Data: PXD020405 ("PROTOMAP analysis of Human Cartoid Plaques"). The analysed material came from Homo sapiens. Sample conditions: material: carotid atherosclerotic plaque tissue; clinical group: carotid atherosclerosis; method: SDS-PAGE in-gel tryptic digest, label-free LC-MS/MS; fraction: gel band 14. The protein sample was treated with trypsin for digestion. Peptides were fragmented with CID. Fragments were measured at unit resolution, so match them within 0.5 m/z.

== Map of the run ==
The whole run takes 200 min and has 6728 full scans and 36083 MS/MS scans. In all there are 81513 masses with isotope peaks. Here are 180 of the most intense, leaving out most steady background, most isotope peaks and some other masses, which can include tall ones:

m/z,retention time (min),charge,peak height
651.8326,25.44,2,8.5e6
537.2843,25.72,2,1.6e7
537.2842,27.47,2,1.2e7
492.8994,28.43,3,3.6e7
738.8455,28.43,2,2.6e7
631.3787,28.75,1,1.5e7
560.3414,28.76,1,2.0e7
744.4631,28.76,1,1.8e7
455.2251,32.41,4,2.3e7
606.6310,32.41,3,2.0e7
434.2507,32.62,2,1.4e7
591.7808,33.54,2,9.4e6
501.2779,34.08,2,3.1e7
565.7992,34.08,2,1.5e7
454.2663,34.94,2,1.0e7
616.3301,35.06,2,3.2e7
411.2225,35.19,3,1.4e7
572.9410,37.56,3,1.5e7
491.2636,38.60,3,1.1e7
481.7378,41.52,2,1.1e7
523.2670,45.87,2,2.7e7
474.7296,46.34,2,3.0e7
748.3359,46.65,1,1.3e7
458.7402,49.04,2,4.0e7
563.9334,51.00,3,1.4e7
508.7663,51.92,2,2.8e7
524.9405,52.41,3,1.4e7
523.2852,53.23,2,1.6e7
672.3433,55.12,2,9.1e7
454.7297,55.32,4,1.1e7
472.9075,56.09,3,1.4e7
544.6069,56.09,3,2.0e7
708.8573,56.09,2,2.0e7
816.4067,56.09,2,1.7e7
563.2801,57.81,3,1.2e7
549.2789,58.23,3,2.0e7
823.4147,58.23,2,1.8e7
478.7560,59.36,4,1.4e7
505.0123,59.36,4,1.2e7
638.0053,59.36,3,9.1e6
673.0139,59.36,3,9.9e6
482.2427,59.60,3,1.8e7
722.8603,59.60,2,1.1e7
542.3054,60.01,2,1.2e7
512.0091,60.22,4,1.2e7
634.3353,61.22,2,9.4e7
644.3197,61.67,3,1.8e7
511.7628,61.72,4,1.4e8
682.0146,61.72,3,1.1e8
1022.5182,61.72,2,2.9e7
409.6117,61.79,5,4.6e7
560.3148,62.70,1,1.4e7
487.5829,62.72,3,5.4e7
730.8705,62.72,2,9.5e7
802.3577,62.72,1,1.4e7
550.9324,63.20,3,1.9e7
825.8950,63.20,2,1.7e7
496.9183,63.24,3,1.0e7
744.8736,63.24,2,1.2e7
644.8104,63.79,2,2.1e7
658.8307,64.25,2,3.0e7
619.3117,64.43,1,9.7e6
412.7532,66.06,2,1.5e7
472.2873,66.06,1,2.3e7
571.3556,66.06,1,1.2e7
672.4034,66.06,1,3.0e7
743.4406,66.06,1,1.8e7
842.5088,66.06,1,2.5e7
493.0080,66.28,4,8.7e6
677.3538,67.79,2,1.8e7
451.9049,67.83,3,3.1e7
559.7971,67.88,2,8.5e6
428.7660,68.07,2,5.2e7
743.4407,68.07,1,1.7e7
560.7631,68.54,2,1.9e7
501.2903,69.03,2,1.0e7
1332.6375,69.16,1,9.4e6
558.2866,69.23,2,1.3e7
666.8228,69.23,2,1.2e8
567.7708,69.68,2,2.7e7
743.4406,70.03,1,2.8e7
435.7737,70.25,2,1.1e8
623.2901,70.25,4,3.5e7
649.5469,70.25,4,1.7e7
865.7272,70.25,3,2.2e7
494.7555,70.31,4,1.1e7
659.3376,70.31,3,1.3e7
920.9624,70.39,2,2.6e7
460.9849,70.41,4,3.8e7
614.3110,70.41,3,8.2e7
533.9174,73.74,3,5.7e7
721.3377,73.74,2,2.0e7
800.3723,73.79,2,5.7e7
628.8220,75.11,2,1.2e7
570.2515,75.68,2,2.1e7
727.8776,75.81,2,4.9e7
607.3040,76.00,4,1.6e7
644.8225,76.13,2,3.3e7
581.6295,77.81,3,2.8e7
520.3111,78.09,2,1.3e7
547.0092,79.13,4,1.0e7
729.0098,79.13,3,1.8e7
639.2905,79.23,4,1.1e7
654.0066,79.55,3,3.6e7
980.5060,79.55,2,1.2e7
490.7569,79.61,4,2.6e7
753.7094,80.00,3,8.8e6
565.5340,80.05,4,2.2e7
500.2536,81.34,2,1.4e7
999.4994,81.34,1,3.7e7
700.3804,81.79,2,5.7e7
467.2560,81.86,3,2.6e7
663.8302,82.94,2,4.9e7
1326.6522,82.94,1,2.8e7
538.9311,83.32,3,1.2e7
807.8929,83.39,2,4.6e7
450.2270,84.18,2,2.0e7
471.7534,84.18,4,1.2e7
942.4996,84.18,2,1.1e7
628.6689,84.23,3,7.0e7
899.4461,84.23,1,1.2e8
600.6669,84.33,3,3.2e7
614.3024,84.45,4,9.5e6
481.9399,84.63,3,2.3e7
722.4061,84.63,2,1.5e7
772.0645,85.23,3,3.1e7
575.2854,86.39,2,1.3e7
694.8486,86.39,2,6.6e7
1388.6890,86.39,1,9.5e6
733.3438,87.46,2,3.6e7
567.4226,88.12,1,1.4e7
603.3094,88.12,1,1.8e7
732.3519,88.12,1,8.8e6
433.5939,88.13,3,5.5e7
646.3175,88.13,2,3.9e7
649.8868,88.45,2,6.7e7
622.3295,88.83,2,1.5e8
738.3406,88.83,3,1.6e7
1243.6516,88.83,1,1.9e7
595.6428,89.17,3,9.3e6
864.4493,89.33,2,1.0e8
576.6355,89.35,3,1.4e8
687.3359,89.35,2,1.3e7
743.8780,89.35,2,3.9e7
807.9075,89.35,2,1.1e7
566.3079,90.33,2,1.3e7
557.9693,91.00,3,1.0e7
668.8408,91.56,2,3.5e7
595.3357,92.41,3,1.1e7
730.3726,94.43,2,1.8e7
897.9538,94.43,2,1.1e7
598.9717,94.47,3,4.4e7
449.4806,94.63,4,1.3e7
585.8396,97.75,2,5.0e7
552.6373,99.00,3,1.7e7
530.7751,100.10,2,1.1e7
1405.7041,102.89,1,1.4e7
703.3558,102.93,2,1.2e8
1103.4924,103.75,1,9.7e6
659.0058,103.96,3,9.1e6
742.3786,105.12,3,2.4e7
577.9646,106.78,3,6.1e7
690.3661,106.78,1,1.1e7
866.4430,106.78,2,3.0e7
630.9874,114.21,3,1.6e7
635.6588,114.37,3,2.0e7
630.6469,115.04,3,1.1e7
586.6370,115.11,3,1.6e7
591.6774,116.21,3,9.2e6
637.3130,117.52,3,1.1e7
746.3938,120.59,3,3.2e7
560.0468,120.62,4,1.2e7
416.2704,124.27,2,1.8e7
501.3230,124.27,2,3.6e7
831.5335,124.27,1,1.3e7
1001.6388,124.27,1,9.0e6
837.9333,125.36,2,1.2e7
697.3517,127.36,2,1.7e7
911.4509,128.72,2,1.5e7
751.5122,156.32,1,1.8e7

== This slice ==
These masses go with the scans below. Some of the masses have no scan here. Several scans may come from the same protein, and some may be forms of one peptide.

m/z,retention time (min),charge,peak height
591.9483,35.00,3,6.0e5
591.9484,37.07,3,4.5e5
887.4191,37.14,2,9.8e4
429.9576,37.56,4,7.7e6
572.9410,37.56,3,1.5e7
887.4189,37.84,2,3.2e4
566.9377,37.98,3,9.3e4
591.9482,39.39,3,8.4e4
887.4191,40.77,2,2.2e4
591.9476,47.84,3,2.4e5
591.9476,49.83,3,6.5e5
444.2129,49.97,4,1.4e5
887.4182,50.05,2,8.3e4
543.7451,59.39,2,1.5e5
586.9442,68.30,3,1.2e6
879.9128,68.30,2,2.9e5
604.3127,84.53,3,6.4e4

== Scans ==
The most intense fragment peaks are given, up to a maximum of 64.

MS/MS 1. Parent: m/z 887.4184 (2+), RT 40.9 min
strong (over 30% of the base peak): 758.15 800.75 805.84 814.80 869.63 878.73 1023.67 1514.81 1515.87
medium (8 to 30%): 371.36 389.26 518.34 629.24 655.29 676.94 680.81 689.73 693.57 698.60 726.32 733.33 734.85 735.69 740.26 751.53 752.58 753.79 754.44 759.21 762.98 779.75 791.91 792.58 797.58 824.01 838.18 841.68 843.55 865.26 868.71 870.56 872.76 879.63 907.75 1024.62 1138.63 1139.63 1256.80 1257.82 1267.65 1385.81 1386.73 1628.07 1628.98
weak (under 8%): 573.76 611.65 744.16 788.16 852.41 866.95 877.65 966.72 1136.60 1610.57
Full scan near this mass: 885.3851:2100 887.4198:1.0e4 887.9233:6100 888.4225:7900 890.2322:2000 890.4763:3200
Assignment: YSQKEDRYE[+57.0215]EEIK
Probability correct: 0.70
Peak labels:
- y3-H2O, 371.36
- y3, 389.26
- y4, 518.34
- b10++, 693.57
- y10++, 698.60
- b6-H2O, 733.33
- b6, 751.53
- b6 iso1, 752.58
- b11++, 758.15
- y12++ or b12-H2O++, 805.84
- b12++, 814.80
- prec-H2O++, 878.73
- b7, 907.75
- y7, 1023.67
- y7 iso1, 1024.62
- y8, 1138.63
- y8 iso1, 1139.63
- b9, 1256.80
- y9, 1267.65
- b10, 1385.81
- b10 iso1, 1386.73
- b11, 1514.81
- b11 iso1, 1515.87
- b12, 1628.07

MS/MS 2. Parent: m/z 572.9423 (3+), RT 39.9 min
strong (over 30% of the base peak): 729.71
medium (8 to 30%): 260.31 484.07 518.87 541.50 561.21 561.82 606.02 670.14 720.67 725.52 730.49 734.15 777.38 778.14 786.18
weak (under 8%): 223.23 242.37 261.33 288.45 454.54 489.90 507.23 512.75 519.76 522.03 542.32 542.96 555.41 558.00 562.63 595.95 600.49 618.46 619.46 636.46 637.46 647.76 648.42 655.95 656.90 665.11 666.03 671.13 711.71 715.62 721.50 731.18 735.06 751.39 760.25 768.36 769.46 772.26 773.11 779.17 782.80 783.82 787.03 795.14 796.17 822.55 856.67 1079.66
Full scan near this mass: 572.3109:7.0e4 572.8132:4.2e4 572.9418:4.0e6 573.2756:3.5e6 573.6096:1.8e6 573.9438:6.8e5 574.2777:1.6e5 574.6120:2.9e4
Assignment: YSQKEDRYEEEIK
Probability correct: 0.99
Peak labels:
- y2, 260.31
- b7++, 454.54
- y7++, 484.07
- b4, 507.23
- y8++, 541.50
- b9++, 600.49
- y9++, 606.02
- b5-H2O, 618.46
- b5-H2O iso1, 619.46
- b5, 636.46
- b5 iso1, 637.46
- b10++, 665.11
- y10++, 670.14
- b11-H2O++, 720.67
- b11++, 729.71
- y11++, 734.15
- b6, 751.39
- b12++, 786.18

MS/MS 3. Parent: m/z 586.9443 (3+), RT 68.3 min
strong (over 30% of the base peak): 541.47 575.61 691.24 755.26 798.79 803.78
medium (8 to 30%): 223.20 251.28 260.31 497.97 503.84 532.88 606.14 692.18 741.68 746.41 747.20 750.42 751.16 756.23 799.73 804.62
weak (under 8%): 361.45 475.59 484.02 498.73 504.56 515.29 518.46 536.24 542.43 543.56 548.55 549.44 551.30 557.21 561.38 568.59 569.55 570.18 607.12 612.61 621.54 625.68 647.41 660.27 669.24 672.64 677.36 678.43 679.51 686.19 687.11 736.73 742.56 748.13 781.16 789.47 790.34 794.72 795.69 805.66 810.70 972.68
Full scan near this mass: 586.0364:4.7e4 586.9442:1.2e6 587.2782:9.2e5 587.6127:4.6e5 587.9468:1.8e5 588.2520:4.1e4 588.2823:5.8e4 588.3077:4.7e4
Compared with scan 2, the neutral mass is about 42.01 Da heavier. Shared peaks include that scan's y2, y8++ and y9++. Moved by the same mass, divided by the ion's charge: that scan's b4 to 549.44, b5 to 678.43, b11++ to 750.42, y10++ to 691.24, y11++ to 755.26.
Assignment: YSQK[+42.0106]EDRYEEEIK
Probability correct: 0.90
Peak labels:
- a2, 223.20
- b2, 251.28
- y2, 260.31
- y11+++, 503.84
- y8++, 541.47
- b4, 549.44
- y9++, 606.14
- y5, 647.41
- b5-H2O, 660.27
- b5, 678.43
- b5 iso1, 679.51
- y10++, 691.24
- b11-H2O++ or b11-NH3++, 741.68
- b11++, 750.42
- y11++, 755.26
- y12++, 798.79

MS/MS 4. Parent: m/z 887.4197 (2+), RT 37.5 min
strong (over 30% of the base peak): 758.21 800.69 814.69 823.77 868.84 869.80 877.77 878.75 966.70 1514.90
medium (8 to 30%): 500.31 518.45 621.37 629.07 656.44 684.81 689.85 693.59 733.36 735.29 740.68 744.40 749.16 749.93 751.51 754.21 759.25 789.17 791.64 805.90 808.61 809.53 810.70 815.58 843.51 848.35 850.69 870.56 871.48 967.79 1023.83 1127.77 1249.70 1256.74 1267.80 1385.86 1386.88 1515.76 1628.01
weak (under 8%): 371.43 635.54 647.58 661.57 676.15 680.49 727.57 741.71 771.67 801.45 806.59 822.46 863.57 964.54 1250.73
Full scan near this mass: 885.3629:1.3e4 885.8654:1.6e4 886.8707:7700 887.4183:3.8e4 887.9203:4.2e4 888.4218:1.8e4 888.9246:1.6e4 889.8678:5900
Assignment: YSQKE[+57.0215]DRYEEEIK
Probability correct: 0.40
Other contenders: YSQKED[+57.0215]RYEEEIK - 0.30
The peaks do not settle the modification site.
Peak labels (best match):
- y3-H2O, 371.43
- y4, 518.45
- b9++, 629.07
- y5, 647.58
- b5, 693.59
- b11++, 758.21
- b6-NH3, 791.64
- b6, 808.61
- b6 iso1, 809.53
- b12++, 814.69
- prec-H2O++, 878.75
- b7, 964.54
- y7, 966.70
- y7 iso1, 967.79
- b8, 1127.77
- y9-H2O, 1249.70
- b9, 1256.74
- y9, 1267.80
- b10, 1385.86
- b11, 1514.90
- b11 iso1, 1515.76
- b12, 1628.01

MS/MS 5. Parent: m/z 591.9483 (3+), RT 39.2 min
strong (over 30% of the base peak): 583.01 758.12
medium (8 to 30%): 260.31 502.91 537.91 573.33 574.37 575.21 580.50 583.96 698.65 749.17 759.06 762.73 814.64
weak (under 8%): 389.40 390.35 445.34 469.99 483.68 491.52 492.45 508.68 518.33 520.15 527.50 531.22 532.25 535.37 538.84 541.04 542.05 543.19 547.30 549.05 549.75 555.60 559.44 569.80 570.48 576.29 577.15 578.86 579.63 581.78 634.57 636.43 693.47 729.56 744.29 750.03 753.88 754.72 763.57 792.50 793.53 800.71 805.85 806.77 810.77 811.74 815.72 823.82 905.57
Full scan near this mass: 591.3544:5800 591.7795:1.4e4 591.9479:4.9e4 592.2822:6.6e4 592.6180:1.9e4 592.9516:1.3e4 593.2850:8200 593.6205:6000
Compared with scan 2, this peptide measures about 57.02 Da heavier. Shared peaks include scan 2's b5 and y2. Moved by the same mass, divided by the ion's charge: that scan's b11++ to 758.12, b12++ to 814.64, y10++ to 698.65, y11++ to 762.73.
Assignment: YSQKED[+57.0215]RYEEEIK
Probability correct: 0.50
Other contenders: YSQKEDRYEE[+57.0215]EIK - 0.10; YSQKEDRYE[+57.0215]EEIK - 0.05
The peaks do not settle the modification site.
Peak labels (best match):
- y2, 260.31
- y11-H2O+++ or y11-NH3+++, 502.91
- y4, 518.33
- b5, 636.43
- y10++, 698.65
- b11-H2O++ or b11-NH3++, 749.17
- b11++, 758.12
- y11++, 762.73
- b12++, 814.64

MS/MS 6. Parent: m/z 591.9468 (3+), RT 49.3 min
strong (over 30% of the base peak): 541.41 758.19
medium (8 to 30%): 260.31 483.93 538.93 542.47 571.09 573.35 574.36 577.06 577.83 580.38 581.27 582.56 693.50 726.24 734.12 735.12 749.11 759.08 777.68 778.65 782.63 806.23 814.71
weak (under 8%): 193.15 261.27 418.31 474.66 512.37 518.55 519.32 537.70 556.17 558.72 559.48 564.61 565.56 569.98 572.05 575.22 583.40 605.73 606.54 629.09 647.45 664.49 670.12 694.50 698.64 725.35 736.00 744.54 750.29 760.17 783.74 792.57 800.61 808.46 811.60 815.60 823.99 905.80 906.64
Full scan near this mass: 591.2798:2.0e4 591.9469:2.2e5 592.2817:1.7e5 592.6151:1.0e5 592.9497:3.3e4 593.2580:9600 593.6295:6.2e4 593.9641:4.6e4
Against scan 2, this peptide measures about 57.01 Da heavier. Recurring here: that scan's y2, y7++, y8++ and y11++. Shifted by that mass, divided by the ion's charge: scan 2's b6 to 808.46, b11++ to 758.19, b12++ to 814.71.
Assignment: [+57.0215]-YSQKEDRYEEEIK
Probability correct: 0.85
Peak labels:
- a1, 193.15
- y2, 260.31
- y7++, 483.93
- y8++, 541.41
- y5, 647.45
- b10++ or b5, 693.50
- y11++, 734.12
- b11++, 758.19
- y12++, 777.68
- b6, 808.46
- b12++, 814.71

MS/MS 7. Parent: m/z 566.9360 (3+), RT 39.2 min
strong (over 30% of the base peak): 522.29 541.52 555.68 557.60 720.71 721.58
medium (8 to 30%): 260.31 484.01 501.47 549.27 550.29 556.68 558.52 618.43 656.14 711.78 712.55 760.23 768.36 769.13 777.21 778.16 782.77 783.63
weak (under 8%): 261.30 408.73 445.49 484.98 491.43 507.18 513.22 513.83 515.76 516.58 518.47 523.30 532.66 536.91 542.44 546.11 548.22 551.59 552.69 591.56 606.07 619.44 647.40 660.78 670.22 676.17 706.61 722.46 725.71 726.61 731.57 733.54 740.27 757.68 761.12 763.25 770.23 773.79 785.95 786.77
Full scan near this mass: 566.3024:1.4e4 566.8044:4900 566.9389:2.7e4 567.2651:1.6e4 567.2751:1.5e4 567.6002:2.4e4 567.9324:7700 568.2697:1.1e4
Assignment: YSQKE[-18.0106]DRYEEEIK
Probability correct: 0.40
Other contenders: YSQKED[-18.0106]RYEEEIK - 0.35; YS[-18.0106]QKEDRYEEEIK - 0.10
The peaks do not settle the modification site.
Peak labels (best match):
- y2, 260.31
- y7++, 484.01
- b4, 507.18
- y8++, 541.52
- b5, 618.43
- b5 iso1, 619.44
- b10++, 656.14
- b11++, 720.71
- b12++, 777.21

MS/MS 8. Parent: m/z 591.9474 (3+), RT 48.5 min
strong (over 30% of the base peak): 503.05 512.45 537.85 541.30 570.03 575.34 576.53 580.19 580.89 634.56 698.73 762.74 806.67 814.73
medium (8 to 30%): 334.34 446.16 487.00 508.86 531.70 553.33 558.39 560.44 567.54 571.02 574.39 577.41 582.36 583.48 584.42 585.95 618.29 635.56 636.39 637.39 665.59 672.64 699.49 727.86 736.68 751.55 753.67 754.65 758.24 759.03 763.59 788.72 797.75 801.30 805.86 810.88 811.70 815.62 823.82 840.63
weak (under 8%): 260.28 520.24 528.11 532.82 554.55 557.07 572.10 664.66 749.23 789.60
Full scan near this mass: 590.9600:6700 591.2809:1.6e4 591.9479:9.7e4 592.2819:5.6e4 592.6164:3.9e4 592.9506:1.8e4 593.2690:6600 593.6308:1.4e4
Relative to scan 2, this peptide measures about 57.02 Da heavier. Recurring here: scan 2's b5, b10++ and y2. Shifted by that mass, divided by the ion's charge: scan 2's b12++ to 814.73, y7++ to 512.45, y8++ to 570.03, y9++ to 634.56, y10++ to 698.73.
Assignment: YSQKEDRYEEE[+57.0215]IK
Probability correct: 0.80
Other contenders: YSQKEDRYEE[+57.0215]EIK - 0.05
The peaks do not settle the modification site.
Peak labels (best match):
- y2, 260.28
- y3, 446.16
- y7++, 512.45
- y12+++, 537.85
- y8++, 570.03
- y4, 575.34
- b5-H2O, 618.29
- y9++, 634.56
- b5, 636.39
- b10++, 664.66
- y10++, 698.73
- y11++, 762.74
- b12++, 814.73

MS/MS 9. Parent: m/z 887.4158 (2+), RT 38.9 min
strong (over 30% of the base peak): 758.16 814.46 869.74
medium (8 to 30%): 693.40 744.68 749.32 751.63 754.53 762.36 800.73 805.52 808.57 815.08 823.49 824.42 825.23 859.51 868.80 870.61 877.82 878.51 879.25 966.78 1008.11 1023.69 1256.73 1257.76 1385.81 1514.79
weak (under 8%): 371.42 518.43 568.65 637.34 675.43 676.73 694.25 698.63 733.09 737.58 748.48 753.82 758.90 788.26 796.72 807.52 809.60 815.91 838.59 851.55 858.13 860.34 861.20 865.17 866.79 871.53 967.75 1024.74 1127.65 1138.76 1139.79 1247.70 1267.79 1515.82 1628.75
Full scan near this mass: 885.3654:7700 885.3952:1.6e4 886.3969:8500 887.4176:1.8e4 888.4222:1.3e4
Assignment: YSQKEDRYE[+57.0215]EEIK
Probability correct: 0.40
Other contenders: YSQKED[+57.0215]RYEEEIK - 0.20; YSQKE[+57.0215]DRYEEEIK - 0.05
The peaks do not settle the modification site.
Peak labels (best match):
- y3-H2O, 371.42
- y4, 518.43
- b10++, 693.40
- y10++, 698.63
- b11++, 758.16
- b12++, 814.46
- prec-H2O++, 878.51
- y7, 1023.69
- y7 iso1, 1024.74
- y8, 1138.76
- y8 iso1, 1139.79
- b9, 1256.73
- b9 iso1, 1257.76
- y9, 1267.79
- b10, 1385.81
- b11, 1514.79
- b11 iso1, 1515.82

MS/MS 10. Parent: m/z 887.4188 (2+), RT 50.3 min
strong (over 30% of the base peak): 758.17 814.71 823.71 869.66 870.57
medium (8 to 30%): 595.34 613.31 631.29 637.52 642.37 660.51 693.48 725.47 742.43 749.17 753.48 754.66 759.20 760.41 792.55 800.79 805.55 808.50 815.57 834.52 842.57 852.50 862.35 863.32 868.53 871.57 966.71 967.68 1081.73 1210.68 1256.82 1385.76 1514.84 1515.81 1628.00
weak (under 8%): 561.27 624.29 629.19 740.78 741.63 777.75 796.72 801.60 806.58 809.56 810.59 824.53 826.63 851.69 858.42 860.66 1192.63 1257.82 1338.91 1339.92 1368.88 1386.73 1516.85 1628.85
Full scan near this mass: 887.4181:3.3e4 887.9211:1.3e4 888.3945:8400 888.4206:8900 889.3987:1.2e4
Same neutral mass as scan 6, in a different charge state. The peaks in common include that scan's b6, b11++, b12++ and y12++.
Assignment: [+57.0215]-YSQKEDRYEEEIK
Probability correct: 0.85
Peak labels:
- b5, 693.48
- b11++, 758.17
- y12++, 777.75
- y6-H2O, 792.55
- b6, 808.50
- b6 iso1, 809.56
- b12++, 814.71
- y7, 966.71
- y7 iso1, 967.68
- y8, 1081.73
- y9-H2O, 1192.63
- y9, 1210.68
- b9, 1256.82
- b9 iso1, 1257.82
- y10, 1338.91
- y10 iso1, 1339.92
- b10-NH3, 1368.88
- b10, 1385.76
- b10 iso1, 1386.73
- b11, 1514.84
- b11 iso1, 1515.81
- b12, 1628.00
- b12 iso1, 1628.85

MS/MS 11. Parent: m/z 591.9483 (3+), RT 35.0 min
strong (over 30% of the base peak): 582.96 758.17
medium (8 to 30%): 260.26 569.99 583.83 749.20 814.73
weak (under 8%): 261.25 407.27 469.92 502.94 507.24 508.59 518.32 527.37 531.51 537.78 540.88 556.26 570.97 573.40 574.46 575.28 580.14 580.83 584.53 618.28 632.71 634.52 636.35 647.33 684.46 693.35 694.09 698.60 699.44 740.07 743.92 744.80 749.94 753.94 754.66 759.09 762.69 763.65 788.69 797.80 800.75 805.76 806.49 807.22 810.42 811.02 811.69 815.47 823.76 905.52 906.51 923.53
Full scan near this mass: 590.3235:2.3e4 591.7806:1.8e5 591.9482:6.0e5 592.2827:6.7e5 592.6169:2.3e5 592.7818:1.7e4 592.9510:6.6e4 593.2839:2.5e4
Same precursor as scan 6, but 14 min earlier. A modification may sit on another residue here, which would move the fragments between the two sites. Shared peaks include that scan's b11++, b12++ and y2.
Assignment: YSQKED[+57.0215]RYEEEIK
Probability correct: 0.65
Peak labels:
- y2, 260.26
- y8++, 569.99
- y9++, 634.52
- b5, 636.35
- y10++, 698.60
- b11-H2O++ or b11-NH3++, 749.20
- b11++, 758.17
- y11++, 762.69
- y6, 810.42
- b12++, 814.73

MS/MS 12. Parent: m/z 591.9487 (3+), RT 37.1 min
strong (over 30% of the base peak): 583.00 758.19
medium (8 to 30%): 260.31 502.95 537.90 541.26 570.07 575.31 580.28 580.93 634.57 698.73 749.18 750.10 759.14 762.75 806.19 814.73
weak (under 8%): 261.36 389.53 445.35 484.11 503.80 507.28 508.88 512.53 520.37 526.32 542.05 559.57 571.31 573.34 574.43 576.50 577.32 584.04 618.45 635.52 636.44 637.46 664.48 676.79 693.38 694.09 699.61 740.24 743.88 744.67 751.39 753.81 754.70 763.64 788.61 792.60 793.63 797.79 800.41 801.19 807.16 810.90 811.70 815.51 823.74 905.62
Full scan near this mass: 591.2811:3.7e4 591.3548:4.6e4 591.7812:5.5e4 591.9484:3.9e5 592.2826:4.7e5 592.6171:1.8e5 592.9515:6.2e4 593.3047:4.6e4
Assignment: none found

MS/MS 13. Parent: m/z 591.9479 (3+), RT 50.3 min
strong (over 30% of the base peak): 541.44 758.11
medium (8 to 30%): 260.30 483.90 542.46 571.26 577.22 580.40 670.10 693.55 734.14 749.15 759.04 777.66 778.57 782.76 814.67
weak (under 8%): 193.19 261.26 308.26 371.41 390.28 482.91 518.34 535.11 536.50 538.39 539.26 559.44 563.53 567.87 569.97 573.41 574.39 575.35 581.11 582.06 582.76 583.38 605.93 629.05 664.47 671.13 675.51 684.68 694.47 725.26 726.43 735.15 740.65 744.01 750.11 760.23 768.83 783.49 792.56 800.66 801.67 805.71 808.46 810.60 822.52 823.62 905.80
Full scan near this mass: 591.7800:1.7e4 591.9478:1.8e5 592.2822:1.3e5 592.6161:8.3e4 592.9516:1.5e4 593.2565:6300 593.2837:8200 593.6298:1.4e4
The same neutral mass as scan 10, in a different charge state and at about the same time. Shared peaks include that scan's b6, b11++, b12++ and y12++.
Assignment: [+57.0215]-YSQKEDRYEEEIK
Probability correct: 0.85
Peak labels:
- a1, 193.19
- y2, 260.30
- b2, 308.26
- y7++, 483.90
- y4, 518.34
- y8++, 541.44
- y9++, 605.93
- y10++, 670.10
- b10++ or b5, 693.55
- y11++, 734.14
- b11-H2O++, 749.15
- b11++, 758.11
- y12++, 777.66
- b6, 808.46
- y6, 810.60
- b12++, 814.67

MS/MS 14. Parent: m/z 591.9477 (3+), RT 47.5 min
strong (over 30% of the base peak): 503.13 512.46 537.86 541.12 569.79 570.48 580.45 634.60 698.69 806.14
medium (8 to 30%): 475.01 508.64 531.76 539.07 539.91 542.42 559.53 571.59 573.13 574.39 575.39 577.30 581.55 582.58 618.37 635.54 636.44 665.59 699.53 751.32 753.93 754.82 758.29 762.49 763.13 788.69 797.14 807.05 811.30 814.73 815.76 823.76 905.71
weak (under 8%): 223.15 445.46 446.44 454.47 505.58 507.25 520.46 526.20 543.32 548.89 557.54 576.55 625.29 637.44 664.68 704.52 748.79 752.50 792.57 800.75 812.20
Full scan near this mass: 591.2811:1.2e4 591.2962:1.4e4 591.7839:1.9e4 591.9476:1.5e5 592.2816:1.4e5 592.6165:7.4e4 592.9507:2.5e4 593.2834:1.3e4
Compared with scan 2, this peptide measures about 57.02 Da heavier. The peaks in common include that scan's b4, b5, b6 and b7++. Shifted by that mass, divided by the ion's charge: that scan's b11++ to 758.29, b12++ to 814.73, y7++ to 512.46, y8++ to 569.79, y9++ to 634.60.
Assignment: YSQKEDRYEEE[+57.0215]IK
Probability correct: 0.80
Other contenders: YSQKEDRYEE[+57.0215]EIK - 0.05
The peaks do not settle the modification site.
Peak labels (best match):
- a2, 223.15
- y3, 446.44
- b7++, 454.47
- b4, 507.25
- y7++, 512.46
- y12+++, 537.86
- y8++, 569.79
- b5-H2O, 618.37
- y9-H2O++, 625.29
- y9++, 634.60
- b5, 636.44
- b5 iso1, 637.44
- y10++, 698.69
- y5, 704.52
- b11-H2O++, 748.79
- b6, 751.32
- b6 iso1, 752.50
- b11++, 758.29
- y11++, 762.49
- y12++, 806.14
- b12++, 814.73

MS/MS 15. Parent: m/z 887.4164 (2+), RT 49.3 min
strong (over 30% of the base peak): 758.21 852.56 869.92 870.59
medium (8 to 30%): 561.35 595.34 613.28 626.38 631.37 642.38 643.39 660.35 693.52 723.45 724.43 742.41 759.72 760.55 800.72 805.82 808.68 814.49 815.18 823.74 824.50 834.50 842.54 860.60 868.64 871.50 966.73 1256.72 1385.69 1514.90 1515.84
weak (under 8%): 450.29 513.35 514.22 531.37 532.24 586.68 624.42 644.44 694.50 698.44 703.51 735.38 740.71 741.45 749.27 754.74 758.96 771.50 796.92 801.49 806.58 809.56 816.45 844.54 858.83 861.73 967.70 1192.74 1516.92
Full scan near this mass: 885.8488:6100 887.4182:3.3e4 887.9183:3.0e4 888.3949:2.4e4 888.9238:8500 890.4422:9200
Assignment: unidentified

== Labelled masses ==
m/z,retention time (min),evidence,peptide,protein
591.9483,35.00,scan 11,YSQKED[+57.0215]RYEEEIK (uncertain),"TPM1, if the peptide is right"
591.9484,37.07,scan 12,unknown,-
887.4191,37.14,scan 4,YSQKE[+57.0215]DRYEEEIK (only a guess),"TPM1, if the peptide is right"
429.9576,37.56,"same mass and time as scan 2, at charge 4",YSQKEDRYEEEIK,TPM1
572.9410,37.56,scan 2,YSQKEDRYEEEIK,TPM1
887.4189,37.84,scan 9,YSQKEDRYE[+57.0215]EEIK (only a guess),"TPM1, if the peptide is right"
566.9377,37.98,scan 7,YSQKE[-18.0106]DRYEEEIK (site uncertain),TPM1
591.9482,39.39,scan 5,YSQKED[+57.0215]RYEEEIK (uncertain),"TPM1, if the peptide is right"
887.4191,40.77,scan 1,YSQKEDRYE[+57.0215]EEIK (uncertain),"TPM1, if the peptide is right"
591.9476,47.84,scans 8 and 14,YSQKEDRYEEE[+57.0215]IK (site uncertain),TPM1
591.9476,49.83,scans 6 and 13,[+57.0215]-YSQKEDRYEEEIK,TPM1
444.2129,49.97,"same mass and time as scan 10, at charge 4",[+57.0215]-YSQKEDRYEEEIK,TPM1
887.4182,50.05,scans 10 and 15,[+57.0215]-YSQKEDRYEEEIK,TPM1
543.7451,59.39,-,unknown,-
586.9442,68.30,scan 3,YSQK[+42.0106]EDRYEEEIK,TPM1
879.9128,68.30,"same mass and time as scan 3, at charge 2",YSQK[+42.0106]EDRYEEEIK,TPM1
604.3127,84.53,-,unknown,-